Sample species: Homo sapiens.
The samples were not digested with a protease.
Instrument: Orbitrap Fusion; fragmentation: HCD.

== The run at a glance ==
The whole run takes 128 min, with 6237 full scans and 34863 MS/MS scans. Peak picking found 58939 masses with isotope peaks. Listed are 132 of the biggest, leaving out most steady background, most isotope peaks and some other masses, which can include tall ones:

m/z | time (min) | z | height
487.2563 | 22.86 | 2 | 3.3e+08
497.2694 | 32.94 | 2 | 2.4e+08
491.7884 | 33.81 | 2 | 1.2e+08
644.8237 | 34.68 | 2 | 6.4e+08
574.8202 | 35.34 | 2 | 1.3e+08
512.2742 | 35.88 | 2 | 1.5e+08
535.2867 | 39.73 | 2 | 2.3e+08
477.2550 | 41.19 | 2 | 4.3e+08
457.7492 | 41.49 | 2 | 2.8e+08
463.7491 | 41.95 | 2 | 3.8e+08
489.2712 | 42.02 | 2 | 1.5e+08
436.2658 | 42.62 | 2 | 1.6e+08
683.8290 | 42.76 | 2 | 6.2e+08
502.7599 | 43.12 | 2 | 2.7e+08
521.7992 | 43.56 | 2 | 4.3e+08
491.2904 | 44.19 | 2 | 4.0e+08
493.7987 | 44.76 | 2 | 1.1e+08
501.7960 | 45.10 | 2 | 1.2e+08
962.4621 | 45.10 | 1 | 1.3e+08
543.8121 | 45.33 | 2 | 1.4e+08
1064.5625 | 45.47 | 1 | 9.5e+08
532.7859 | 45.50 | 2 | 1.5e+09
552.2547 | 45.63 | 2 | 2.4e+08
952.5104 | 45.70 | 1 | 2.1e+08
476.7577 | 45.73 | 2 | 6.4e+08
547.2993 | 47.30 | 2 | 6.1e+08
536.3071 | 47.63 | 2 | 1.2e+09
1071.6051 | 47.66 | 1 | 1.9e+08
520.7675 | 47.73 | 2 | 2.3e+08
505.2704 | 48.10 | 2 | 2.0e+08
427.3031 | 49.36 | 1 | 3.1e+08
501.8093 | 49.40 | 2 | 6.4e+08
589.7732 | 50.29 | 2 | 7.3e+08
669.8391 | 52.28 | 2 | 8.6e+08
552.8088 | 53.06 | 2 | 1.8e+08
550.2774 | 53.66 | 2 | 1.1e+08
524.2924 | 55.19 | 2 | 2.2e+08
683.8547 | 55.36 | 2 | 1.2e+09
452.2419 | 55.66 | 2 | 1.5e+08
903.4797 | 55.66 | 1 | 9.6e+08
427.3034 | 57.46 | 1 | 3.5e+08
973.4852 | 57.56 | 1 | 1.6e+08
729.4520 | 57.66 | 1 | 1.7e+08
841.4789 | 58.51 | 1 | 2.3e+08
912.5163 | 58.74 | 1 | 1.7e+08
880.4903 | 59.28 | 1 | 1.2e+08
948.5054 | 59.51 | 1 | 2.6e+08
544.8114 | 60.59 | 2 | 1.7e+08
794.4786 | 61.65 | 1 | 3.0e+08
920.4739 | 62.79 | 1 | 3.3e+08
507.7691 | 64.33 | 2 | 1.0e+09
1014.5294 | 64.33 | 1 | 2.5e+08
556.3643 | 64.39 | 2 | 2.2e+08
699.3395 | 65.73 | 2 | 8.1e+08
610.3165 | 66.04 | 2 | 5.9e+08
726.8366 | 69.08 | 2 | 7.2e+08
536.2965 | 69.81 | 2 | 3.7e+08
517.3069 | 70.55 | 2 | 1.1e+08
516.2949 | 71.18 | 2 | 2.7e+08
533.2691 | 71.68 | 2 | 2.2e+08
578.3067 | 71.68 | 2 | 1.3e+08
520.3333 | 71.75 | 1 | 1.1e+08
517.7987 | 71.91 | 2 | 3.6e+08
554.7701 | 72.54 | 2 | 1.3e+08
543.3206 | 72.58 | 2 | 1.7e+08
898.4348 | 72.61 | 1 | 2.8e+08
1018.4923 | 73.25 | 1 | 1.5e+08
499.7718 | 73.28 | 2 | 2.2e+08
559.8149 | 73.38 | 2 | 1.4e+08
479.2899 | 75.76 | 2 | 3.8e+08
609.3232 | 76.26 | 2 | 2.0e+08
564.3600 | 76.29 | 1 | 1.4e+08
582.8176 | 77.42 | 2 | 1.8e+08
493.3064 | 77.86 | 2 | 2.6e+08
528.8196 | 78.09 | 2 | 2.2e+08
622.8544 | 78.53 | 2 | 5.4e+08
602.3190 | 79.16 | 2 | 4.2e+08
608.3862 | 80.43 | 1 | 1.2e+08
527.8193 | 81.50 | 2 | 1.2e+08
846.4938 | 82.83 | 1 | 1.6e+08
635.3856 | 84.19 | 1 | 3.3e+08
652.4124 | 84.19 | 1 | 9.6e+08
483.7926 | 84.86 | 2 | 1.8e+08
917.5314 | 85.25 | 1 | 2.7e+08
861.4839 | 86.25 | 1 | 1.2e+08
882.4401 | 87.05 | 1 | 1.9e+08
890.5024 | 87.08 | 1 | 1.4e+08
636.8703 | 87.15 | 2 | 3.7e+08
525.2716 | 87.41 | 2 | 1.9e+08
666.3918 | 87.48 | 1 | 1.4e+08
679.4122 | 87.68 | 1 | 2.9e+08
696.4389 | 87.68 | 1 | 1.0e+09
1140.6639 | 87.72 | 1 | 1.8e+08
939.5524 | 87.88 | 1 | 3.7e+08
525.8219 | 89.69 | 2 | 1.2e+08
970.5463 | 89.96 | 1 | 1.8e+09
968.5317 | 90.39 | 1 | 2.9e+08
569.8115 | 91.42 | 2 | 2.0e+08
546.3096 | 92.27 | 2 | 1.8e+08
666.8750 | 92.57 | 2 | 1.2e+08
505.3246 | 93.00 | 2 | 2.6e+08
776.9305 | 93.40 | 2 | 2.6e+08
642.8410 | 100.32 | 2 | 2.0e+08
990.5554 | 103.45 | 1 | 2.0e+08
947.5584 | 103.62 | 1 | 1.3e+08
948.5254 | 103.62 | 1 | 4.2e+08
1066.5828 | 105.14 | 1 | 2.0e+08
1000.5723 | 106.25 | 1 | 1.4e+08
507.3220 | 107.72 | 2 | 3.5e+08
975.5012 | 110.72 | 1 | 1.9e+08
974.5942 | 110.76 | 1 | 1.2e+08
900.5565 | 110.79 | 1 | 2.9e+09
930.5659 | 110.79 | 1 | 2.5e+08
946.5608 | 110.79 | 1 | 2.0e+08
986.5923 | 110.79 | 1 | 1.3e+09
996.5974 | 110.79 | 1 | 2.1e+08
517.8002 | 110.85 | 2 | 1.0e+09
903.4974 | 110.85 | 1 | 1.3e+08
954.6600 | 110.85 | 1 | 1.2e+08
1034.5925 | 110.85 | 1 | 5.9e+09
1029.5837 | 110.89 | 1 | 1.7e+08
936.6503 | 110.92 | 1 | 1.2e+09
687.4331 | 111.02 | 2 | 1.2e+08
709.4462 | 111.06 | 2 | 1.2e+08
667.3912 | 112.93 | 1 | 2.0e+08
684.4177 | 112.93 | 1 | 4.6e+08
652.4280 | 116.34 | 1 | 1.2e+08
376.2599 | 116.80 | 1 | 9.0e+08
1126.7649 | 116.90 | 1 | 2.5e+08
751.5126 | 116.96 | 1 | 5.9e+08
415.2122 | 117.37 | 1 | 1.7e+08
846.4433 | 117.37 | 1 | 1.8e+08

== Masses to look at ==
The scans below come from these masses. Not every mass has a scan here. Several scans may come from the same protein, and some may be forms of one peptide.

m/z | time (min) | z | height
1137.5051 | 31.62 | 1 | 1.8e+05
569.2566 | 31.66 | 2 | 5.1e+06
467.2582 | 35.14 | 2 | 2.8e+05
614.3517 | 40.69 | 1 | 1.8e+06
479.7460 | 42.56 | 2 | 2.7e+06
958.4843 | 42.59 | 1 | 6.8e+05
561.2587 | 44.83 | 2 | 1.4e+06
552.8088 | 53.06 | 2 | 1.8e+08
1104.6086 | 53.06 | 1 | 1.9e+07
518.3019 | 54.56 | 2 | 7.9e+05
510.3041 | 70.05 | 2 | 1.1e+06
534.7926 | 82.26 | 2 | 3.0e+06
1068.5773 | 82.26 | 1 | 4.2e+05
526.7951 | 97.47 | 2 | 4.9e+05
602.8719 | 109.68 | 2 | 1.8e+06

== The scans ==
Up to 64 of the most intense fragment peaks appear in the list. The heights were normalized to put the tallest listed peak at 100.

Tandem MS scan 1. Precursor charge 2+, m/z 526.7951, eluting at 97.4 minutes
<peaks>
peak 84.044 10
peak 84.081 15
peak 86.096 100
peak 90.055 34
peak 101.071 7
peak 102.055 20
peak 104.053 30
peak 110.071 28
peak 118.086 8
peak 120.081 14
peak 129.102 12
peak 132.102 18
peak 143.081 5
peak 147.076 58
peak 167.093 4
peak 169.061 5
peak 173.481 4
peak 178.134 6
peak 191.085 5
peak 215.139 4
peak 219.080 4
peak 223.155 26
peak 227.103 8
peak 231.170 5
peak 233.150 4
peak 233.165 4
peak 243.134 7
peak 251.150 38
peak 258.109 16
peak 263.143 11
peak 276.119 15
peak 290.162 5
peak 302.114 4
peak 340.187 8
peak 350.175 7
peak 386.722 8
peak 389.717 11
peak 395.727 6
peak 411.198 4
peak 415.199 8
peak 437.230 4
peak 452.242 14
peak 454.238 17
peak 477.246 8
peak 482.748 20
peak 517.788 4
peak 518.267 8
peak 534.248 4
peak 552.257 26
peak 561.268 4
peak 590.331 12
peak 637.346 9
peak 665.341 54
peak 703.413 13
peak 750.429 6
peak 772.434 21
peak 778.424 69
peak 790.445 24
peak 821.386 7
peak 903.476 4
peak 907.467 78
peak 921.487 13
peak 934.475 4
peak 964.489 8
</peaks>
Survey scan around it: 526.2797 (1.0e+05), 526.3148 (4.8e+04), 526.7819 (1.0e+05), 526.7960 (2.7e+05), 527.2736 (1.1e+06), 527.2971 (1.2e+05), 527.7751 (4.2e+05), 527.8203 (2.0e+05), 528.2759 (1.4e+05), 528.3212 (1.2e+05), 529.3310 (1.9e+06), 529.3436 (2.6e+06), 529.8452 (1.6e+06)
Putative IDs:
1) HLPEILSMI (confident)
From: Cystine/glutamate transporter (SLC7A11, Q9UPY5)
Fragment annotation:
86.096 imm L/I
251.150 b2+
104.053 imm M
110.071 imm H
223.155 a2+
790.445 b7+
772.434 b7-H2O+
102.055 imm E
132.102 y1+
452.242 b8-H2O++
703.413 b6+
921.487 b8+
590.331 b5+
263.143 y2+
84.044 imm E-H2O
386.722 b7-H2O++
340.187 int(LPE)
477.246 b4+
350.175 y3+
395.727 b7++
517.788 parent-H2O++
903.476 b8-H2O+

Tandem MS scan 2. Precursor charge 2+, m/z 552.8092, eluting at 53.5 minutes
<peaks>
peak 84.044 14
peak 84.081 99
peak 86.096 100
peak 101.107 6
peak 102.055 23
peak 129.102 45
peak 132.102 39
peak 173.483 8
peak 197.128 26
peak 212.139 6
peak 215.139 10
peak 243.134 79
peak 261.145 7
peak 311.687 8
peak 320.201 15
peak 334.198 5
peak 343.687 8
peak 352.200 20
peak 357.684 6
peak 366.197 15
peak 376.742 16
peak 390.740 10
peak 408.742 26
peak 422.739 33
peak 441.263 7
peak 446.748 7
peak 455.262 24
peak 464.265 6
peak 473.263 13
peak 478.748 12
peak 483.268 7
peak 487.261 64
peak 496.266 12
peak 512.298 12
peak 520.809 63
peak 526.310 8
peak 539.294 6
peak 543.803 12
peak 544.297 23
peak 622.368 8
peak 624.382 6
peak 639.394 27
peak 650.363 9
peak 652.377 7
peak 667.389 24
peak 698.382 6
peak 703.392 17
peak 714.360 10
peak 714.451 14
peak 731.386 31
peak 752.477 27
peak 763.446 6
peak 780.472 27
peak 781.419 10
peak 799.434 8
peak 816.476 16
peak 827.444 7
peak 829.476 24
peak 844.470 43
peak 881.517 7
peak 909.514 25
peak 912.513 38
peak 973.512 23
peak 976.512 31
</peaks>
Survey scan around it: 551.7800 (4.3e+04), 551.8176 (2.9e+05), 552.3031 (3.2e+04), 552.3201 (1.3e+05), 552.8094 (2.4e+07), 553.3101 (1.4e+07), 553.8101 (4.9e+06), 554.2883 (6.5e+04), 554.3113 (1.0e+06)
Putative IDs:
1) KM[Oxidation]DRALLEL (confident)
From: Elongation factor 2 (EEF2, P13639)
Fragment annotation:
86.096 imm L/I
84.081 imm K-NH3
243.134 y2-H2O+
487.261 b8++
520.809 parent-CH4SO++
844.470 b7+
132.102 y1+
912.513 y8-CH4SO+
422.739 b7++
731.386 b6+
976.512 y8+
780.472 b7-CH4SO+
909.514 b8-CH4SO+
829.476 y7+
667.389 b6-CH4SO+
973.512 b8+
544.297 parent-NH3++
102.055 imm E
703.392 a6+
816.476 a7+
366.197 b6++
84.044 imm E-H2O
714.451 y6+
478.748 b8-NH3++
543.803 parent-H2O++
714.360 b6-NH3+
483.268 b4-CH4SO+
827.444 b7-NH3+
261.145 y2+
357.684 b6-NH3++
212.139 b2-CH4SO+
101.107 a1+

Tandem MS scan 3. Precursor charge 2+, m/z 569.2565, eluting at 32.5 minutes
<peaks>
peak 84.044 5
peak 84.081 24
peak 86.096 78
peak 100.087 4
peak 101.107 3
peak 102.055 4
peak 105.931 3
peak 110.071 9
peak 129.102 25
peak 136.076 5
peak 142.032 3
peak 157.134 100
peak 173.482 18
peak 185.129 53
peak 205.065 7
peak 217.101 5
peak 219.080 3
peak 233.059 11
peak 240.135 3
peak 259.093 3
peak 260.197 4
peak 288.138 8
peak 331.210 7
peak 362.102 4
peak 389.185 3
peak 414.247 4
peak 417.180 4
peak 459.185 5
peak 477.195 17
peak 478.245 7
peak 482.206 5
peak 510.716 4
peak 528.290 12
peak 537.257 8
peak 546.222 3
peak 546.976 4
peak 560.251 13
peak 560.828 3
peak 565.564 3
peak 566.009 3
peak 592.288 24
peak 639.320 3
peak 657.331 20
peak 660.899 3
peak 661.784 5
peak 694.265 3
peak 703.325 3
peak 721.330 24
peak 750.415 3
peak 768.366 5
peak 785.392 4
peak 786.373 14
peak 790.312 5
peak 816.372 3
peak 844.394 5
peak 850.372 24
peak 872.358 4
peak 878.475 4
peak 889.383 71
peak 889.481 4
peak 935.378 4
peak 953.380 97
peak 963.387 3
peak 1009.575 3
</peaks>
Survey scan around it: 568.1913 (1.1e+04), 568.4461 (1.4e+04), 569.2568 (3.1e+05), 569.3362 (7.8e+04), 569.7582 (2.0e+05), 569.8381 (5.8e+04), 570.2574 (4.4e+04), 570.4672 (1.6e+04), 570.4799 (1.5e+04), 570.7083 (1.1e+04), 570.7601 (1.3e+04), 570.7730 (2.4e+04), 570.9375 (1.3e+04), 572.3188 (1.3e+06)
Putative IDs:
1) ALCEENM[Oxidation]RGV (confident)
From: Elongation factor 2 (EEF2, P13639)
Fragment annotation:
157.134 a2+
953.380 y8+
86.096 imm L/I
889.383 y8-CH4SO+
185.129 b2+
592.288 y5+
721.330 y6+
850.372 y7+
657.331 y6-CH4SO+
477.195 y8++
786.373 y7-CH4SO+
560.251 parent-H2O++
528.290 y5-CH4SO+
233.059 int(CE)
288.138 b3+
537.257 parent-CH4SO++
331.210 y3+
478.245 y4+
205.065 int(CE-CO)
217.101 int(LC)
482.206 b8++
84.044 imm E-H2O
102.055 imm E
935.378 y8-H2O+
417.180 b4+
362.102 int(CEE)
414.247 y4-CH4SO+
510.716 b9++
546.222 b5+
389.185 a4+
259.093 int(EE)
703.325 y6-H2O+

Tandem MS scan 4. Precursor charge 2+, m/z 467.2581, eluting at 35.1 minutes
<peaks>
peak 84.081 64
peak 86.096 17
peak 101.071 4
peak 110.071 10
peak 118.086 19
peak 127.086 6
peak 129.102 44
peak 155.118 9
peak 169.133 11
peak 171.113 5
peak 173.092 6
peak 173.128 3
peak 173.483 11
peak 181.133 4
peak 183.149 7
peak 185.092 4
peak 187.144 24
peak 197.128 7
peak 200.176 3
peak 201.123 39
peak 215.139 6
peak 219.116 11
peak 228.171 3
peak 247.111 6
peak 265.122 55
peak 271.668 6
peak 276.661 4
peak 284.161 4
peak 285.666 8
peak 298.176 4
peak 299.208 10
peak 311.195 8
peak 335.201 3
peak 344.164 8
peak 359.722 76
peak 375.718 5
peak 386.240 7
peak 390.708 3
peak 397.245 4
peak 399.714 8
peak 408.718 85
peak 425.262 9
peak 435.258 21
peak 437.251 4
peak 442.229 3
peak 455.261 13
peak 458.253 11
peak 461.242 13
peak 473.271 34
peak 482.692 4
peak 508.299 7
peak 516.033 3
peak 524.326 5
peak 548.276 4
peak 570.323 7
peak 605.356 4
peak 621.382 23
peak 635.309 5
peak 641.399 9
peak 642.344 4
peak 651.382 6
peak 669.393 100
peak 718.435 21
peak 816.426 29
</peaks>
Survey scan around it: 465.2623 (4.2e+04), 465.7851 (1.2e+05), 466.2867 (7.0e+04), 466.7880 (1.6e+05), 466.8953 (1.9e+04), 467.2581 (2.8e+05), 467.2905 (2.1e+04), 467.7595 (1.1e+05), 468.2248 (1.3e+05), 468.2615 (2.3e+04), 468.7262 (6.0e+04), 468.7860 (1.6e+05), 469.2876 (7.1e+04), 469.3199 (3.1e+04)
Putative IDs:
1) KVASSPVM[Oxidation]V (confident)
From: Host cell factor 1 (HCFC1, P51610)
Fragment annotation:
669.393 b7+
408.718 b8++
84.081 imm K-NH3
265.122 y2+
201.123 y2-CH4SO+
473.271 b5+
816.426 b8+
435.258 parent-CH4SO++
118.086 y1+
455.261 b5-H2O+
461.242 y4+
458.253 parent-H2O++
169.133 int(PV-CO)
299.208 b3+
641.399 a7+
344.164 int(PVM[Oxidation])
285.666 b6++
399.714 b8-H2O++
197.128 int(PV)
570.323 b6+
386.240 b4+
651.382 b7-H2O+
247.111 y2-H2O+
171.113 int(VA)
635.309 y6+
548.276 y5+
276.661 b6-H2O++
185.092 int(SP)
397.245 y4-CH4SO+
642.344 y7-CH4SO+
284.161 int(SPV)
200.176 a2+
228.171 b2+
335.201 b7++

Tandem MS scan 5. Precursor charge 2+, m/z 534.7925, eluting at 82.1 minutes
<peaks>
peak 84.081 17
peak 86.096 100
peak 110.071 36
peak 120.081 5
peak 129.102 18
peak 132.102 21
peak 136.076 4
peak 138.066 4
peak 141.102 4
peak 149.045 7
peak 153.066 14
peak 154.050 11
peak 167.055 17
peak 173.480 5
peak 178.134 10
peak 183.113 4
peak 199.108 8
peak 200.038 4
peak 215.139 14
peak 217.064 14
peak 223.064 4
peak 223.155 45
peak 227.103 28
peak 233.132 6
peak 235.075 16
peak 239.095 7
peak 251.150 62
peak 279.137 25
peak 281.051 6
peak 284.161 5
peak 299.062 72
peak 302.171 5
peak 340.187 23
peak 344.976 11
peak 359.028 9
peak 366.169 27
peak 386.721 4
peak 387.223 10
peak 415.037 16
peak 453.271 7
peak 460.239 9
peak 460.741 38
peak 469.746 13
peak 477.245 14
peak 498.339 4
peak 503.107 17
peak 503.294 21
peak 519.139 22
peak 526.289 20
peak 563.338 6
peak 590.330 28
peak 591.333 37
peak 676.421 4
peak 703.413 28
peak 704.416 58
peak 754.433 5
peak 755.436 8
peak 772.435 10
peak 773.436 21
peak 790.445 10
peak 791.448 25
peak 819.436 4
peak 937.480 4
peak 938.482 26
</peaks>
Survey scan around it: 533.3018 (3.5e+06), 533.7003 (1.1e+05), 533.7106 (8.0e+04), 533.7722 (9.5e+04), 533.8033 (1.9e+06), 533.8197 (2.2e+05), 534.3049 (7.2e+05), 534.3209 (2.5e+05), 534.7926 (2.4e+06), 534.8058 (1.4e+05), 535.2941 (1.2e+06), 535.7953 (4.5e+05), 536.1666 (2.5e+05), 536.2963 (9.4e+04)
Compared with scan 1, the neutral mass is about 15.99 Da heavier. The peaks in common include scan 1's b2+, b4+, b5+, b6+, b7+ and y1+. Shifted by that mass: that scan's b8+ to 937.480, y2+ to 279.137, y3+ to 366.169.
Putative IDs:
1) HLPEILSM[Oxidation]I (confident)
From: Cystine/glutamate transporter (SLC7A11, Q9UPY5)
Fragment annotation:
86.096 imm L/I
251.150 b2+
223.155 a2+
110.071 imm H
590.330 b5+
703.413 b6+
366.169 y3+
279.137 y2+
340.187 int(LPE)
132.102 y1+
215.139 y2-CH4SO+
477.245 b4+
790.445 b7+
772.435 b7-H2O+
460.239 b8-H2O++
453.271 int(LPEI)
302.171 y3-CH4SO+
754.433 y7-CH4SO+
937.480 b8+
386.721 b7-H2O++

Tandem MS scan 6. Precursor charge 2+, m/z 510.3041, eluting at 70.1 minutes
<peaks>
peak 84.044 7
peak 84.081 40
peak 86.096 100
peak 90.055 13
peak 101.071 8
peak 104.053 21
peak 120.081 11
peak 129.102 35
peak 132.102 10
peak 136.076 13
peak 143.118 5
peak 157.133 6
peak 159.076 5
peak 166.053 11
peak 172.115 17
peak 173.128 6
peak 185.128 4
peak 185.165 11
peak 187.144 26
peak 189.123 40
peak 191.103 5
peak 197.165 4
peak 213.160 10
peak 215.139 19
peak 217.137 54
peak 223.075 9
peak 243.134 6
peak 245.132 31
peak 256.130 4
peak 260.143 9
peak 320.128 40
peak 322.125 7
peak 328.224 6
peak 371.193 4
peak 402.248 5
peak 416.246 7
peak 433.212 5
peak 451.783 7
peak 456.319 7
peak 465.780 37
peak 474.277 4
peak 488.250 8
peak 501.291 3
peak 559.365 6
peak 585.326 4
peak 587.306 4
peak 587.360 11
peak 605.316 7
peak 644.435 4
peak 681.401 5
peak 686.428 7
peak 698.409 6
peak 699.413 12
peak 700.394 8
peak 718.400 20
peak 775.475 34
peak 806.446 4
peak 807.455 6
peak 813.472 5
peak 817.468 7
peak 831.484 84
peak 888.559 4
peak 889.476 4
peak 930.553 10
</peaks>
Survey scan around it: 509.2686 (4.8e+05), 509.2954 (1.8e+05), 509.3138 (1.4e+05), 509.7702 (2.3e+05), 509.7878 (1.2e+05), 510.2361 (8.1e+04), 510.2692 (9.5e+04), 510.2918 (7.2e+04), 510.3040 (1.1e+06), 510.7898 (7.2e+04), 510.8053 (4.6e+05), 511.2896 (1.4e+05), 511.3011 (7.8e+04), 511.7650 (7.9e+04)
Putative IDs:
1) MIMKTLIVA (confident)
From: E3 ubiquitin-protein ligase MARCHF6 (MARCHF6, O60337)
Fragment annotation:
86.096 imm L/I
831.484 b7+
217.137 a2+
189.123 y2+
84.081 imm K-NH3
465.780 b8++
775.475 y7+
245.132 b2+
104.053 imm M
718.400 b6+
90.055 y1+
185.165 int(IV-CO)
213.160 int(IV)
930.553 b8+
260.143 int(MK)
700.394 b6-H2O+
605.316 b5+
456.319 int(KTLI)
416.246 b7++
813.472 b7-H2O+
888.559 y8+
474.277 int(IMKT)
644.435 y6+
587.306 b5-H2O+
Probably co-isolated: TILEQIPGM[Oxidation], 2+, precursor 509.27. Ions: y1+ 166.053, b2+ 215.139, y2+ 223.075, y3+ 320.128, b3+ 328.224, y4+ 433.212, b5+ 585.326, b6+ 698.409

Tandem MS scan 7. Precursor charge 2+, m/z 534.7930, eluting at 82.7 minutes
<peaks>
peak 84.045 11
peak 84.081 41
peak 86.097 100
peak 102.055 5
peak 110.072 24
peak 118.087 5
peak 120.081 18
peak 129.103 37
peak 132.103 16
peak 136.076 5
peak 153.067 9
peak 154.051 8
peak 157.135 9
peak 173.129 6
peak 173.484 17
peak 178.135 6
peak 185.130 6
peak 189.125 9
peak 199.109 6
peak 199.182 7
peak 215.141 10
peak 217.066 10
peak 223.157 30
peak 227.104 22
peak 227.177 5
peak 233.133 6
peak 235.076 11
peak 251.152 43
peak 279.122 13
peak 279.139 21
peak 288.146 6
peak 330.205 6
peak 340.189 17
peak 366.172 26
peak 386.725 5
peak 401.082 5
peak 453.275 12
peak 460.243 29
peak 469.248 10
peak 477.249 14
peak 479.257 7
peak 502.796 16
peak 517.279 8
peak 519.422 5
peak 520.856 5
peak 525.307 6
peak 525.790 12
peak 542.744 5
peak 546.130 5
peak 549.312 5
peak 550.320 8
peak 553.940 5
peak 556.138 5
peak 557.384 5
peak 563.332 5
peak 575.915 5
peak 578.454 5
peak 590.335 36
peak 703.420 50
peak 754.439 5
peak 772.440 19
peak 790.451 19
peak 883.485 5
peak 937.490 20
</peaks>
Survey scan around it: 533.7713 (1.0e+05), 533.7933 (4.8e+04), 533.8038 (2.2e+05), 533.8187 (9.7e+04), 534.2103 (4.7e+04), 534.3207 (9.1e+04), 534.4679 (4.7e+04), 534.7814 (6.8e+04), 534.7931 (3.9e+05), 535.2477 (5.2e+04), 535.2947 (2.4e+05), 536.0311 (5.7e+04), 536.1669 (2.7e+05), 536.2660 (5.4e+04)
The same precursor as scan 5. Shared peaks include scan 5's b4+, b5+, b6+, b7+, b8+, y1+, y2+ and y3+.
Putative IDs:
1) HLPEILSM[Oxidation]I (confident)
From: Cystine/glutamate transporter (SLC7A11, Q9UPY5)
Fragment annotation:
86.097 imm L/I
703.420 b6+
251.152 b2+
590.335 b5+
223.157 a2+
460.243 b8-H2O++
366.172 y3+
110.072 imm H
227.104 int(PE)
279.139 y2+
937.490 b8+
772.440 b7-H2O+
790.451 b7+
340.189 int(LPE)
132.103 y1+
502.796 parent-CH4SO++
477.249 b4+
453.275 int(LPEI)
525.790 parent-H2O++
235.076 int(SM[Oxidation])
84.045 imm E-H2O
217.066 int(SM[Oxidation]-H2O)
469.248 b8++
215.141 y2-CH4SO+
479.257 y4+
199.182 int(IL-CO)
199.109 int(PE-CO)
386.725 b7-H2O++
227.177 int(IL)
102.055 imm E
754.439 y7-CH4SO+

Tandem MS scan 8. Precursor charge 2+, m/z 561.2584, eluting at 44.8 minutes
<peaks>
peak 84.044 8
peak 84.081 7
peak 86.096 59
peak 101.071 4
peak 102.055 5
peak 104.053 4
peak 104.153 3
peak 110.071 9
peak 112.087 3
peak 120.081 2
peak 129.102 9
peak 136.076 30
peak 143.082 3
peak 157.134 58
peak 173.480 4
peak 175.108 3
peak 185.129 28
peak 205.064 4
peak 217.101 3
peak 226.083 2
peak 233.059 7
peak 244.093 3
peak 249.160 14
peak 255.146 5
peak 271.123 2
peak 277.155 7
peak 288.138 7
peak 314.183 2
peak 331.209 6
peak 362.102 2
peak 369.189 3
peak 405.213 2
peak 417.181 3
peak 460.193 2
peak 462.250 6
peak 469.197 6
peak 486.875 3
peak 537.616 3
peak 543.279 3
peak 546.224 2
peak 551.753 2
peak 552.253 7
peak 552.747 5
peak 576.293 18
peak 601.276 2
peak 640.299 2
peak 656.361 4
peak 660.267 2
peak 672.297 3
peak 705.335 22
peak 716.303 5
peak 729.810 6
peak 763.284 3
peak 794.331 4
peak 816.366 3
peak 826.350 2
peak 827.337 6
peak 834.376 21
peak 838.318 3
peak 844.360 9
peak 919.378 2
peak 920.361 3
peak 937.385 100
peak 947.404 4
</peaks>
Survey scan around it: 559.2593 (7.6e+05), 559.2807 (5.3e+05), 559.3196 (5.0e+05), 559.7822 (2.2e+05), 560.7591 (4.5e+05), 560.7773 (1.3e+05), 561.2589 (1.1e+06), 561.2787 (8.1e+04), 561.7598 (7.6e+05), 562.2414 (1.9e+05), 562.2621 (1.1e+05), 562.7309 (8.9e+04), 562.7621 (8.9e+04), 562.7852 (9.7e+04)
Compared with scan 3, this peptide measures about 16.00 Da lighter. Recurring here: that scan's b2+, b3+, b4+, b5+ and y3+. Moved by the same mass: scan 3's y4+ to 462.250, y5+ to 576.293, y6+ to 705.335, y7+ to 834.376, y8+ to 937.385.
Putative IDs:
1) ALCEENMRGV (confident)
From: Elongation factor 2 (EEF2, P13639)
Fragment annotation:
937.385 y8+
86.096 imm L/I
157.134 a2+
185.129 b2+
705.335 y6+
834.376 y7+
576.293 y5+
84.044 imm E-H2O
288.138 b3+
233.059 int(CE)
552.253 parent-H2O++
462.250 y4+
331.209 y3+
469.197 y8++
102.055 imm E
552.747 parent-NH3++
947.404 b8+
205.064 int(CE-CO)
104.053 imm M
417.181 b4+
175.108 y2+
920.361 y8-NH3+
816.366 y7-H2O+
244.093 int(EN)
217.101 int(LC)
112.087 imm R-NH3
546.224 b5+
314.183 y3-NH3+
460.193 y8-H2O++
919.378 y8-H2O+
362.102 int(CEE)
226.083 int(EN-H2O)
660.267 b6+

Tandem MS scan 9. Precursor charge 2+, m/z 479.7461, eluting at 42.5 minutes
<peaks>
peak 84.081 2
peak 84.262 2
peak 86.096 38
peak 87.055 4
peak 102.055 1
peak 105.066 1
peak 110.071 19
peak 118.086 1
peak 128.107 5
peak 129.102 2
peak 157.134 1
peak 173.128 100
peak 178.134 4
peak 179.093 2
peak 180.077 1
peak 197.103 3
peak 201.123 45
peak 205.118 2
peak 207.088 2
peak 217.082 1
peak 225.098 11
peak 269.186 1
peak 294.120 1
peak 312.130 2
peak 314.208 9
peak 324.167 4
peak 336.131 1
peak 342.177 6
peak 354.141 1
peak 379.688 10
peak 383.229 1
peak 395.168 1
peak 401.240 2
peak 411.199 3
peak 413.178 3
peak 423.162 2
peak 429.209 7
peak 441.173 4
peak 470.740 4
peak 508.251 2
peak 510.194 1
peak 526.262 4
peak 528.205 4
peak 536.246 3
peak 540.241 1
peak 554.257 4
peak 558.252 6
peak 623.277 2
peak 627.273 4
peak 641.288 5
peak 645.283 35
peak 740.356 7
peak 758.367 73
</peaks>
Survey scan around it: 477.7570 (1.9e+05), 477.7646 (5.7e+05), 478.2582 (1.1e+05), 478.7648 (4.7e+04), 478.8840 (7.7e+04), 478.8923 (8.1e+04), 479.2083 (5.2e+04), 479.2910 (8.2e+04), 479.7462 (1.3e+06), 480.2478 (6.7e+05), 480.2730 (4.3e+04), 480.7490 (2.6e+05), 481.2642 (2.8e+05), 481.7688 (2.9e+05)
Putative IDs:
1) SILSESHSV (confident)
From: Pro-neuregulin-1, membrane-bound isoform (NRG1, Q02297)
Fragment annotation:
173.128 a2+
758.367 y7+
201.123 b2+
86.096 imm L/I
645.283 y6+
110.071 imm H
225.098 int(SH)
379.688 y7++
314.208 b3+
429.209 y4+
740.356 y7-H2O+
342.177 y3+
558.252 y5+
470.740 parent-H2O++
441.173 int(SESH)
324.167 y3-H2O+
627.273 y6-H2O+
197.103 int(SH-CO)
411.199 y4-H2O+
312.130 int(SHS)
401.240 b4+
207.088 int(SH-H2O)
205.118 y2+
540.241 y5-H2O+
118.086 y1+
217.082 int(SE)
294.120 int(SHS-H2O)
336.131 int(ESH-H2O)
354.141 int(ESH)
102.055 imm E
383.229 b4-H2O+

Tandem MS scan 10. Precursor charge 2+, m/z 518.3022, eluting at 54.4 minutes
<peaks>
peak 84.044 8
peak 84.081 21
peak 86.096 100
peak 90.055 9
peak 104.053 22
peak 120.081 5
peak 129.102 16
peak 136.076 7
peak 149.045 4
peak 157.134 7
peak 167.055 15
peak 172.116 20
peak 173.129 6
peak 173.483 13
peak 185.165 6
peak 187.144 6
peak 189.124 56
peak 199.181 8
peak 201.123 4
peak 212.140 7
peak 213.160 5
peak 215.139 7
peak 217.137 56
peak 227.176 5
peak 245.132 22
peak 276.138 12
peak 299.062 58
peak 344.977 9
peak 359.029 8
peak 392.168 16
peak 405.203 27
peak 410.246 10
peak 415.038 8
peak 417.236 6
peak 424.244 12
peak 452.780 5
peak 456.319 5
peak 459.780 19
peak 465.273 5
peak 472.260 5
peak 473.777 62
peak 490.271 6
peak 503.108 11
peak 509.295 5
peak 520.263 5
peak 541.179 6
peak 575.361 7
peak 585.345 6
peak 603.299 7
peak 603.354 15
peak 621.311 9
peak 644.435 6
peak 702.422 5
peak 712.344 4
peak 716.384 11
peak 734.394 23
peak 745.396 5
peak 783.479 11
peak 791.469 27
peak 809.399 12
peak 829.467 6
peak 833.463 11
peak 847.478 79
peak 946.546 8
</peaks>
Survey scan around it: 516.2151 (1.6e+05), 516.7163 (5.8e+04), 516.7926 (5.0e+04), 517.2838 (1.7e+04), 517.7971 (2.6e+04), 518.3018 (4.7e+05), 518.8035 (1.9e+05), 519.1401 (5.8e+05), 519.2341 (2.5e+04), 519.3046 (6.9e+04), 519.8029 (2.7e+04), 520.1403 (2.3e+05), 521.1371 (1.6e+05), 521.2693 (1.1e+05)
Against scan 6, this peptide measures about 16.00 Da heavier. Shared peaks include scan 6's b2+, y1+, y2+ and y6+. Moved by the same mass, divided by the ion's charge: that scan's b5+ to 621.311, b6+ to 734.394, b7+ to 847.478, b7++ to 424.244, b8+ to 946.546.
Putative IDs:
1) MIM[Oxidation]KTLIVA (confident)
From: E3 ubiquitin-protein ligase MARCHF6 (MARCHF6, O60337)
Fragment annotation:
86.096 imm L/I
847.478 b7+
473.777 b8++
217.137 a2+
189.124 y2+
791.469 y7+
734.394 b6+
104.053 imm M
245.132 b2+
84.081 imm K-NH3
392.168 b3+
424.244 b7++
276.138 int(M[Oxidation]K)
783.479 b7-CH4SO+
716.384 b6-H2O+
90.055 y1+
621.311 b5+
199.181 int(LI-CO)
946.546 b8+
215.139 int(TL)
603.299 b5-H2O+
187.144 int(TL-CO)
490.271 int(IM[Oxidation]KT)
644.435 y6+
185.165 int(IV-CO)
829.467 b7-H2O+
520.263 b4+
456.319 int(KTLI)
227.176 int(LI)
213.160 int(IV)
452.780 y8++
509.295 parent-H2O++

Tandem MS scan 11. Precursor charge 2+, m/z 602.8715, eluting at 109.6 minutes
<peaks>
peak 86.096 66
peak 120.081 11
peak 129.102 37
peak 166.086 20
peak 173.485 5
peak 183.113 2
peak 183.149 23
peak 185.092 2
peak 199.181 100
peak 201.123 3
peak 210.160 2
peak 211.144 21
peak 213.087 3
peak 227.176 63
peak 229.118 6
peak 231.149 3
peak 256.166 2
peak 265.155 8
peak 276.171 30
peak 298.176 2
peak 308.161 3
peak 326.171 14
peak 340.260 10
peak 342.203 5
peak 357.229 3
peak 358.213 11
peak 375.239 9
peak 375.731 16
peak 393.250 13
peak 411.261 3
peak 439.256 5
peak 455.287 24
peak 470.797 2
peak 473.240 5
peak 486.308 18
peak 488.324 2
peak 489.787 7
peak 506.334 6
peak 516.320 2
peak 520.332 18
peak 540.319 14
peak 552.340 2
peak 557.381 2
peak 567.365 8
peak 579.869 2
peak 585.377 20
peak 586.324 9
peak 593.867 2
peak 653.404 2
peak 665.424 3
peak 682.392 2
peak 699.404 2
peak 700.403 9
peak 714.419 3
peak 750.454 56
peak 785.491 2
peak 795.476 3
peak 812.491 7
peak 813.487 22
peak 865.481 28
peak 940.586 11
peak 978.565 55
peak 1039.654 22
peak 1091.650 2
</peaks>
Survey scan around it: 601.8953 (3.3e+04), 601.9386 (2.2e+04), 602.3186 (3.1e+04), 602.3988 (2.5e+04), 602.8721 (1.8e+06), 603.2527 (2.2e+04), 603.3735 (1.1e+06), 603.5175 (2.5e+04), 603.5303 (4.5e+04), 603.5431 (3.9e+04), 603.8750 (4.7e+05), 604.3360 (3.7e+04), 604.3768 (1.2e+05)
Putative IDs:
1) LILDPIFKVF (confident)
From: Elongation factor 2 (EEF2, P13639)
Fragment annotation:
199.181 a2+
86.096 imm L/I
227.176 b2+
750.454 y6+
978.565 y8+
276.171 int(FK)
865.481 y7+
455.287 b4+
183.149 int(PI-CO)
1039.654 b9+
211.144 int(PI)
585.377 int(PIFKV)
166.086 y1+
520.332 b9++
486.308 int(PIFK)
375.731 y6++
326.171 int(LDP)
540.319 y4+
393.250 y3+
120.081 imm F
940.586 b8+
358.213 int(PIF)
340.260 b3+
375.239 y3-H2O+
265.155 y2+
812.491 b7+
489.787 y8++
229.118 int(LD)
439.256 int(ILDP)
473.240 int(DPIF)
342.203 int(ILD)
665.424 b6+
213.087 int(DP)
201.123 int(LD-CO)
653.404 y5+
1091.650 y9+
593.867 parent-H2O++
185.092 int(DP-CO)
470.797 b8++
488.324 int(IFKV)
552.340 b5+

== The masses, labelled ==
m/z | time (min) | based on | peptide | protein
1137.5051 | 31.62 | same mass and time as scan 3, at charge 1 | ALCEENM[Oxidation]RGV | EEF2
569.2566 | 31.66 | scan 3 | ALCEENM[Oxidation]RGV | EEF2
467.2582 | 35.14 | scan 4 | KVASSPVM[Oxidation]V | HCFC1
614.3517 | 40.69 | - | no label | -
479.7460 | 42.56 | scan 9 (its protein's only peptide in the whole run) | SILSESHSV | NRG1 (rests on one peptide)
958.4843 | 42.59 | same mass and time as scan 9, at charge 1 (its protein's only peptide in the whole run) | SILSESHSV | NRG1 (rests on one peptide)
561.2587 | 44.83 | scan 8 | ALCEENMRGV | EEF2
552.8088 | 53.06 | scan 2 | KM[Oxidation]DRALLEL | EEF2
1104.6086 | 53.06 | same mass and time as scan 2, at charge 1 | KM[Oxidation]DRALLEL | EEF2
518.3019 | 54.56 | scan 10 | MIM[Oxidation]KTLIVA | MARCHF6
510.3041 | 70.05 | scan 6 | MIMKTLIVA | MARCHF6
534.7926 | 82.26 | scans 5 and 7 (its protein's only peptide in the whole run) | HLPEILSM[Oxidation]I | SLC7A11 (rests on one peptide)
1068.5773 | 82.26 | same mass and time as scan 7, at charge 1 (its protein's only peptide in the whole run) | HLPEILSM[Oxidation]I | SLC7A11 (rests on one peptide)
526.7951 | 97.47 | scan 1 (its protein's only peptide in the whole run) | HLPEILSMI | SLC7A11 (rests on one peptide)
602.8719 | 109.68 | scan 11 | LILDPIFKVF | EEF2

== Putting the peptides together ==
- Scans 2, 3, 8 and 11: 3 peptides of Elongation factor 2 (EEF2, P13639). These scans cover residues 159-167, 292-301 and 691-700 of its 858 residues.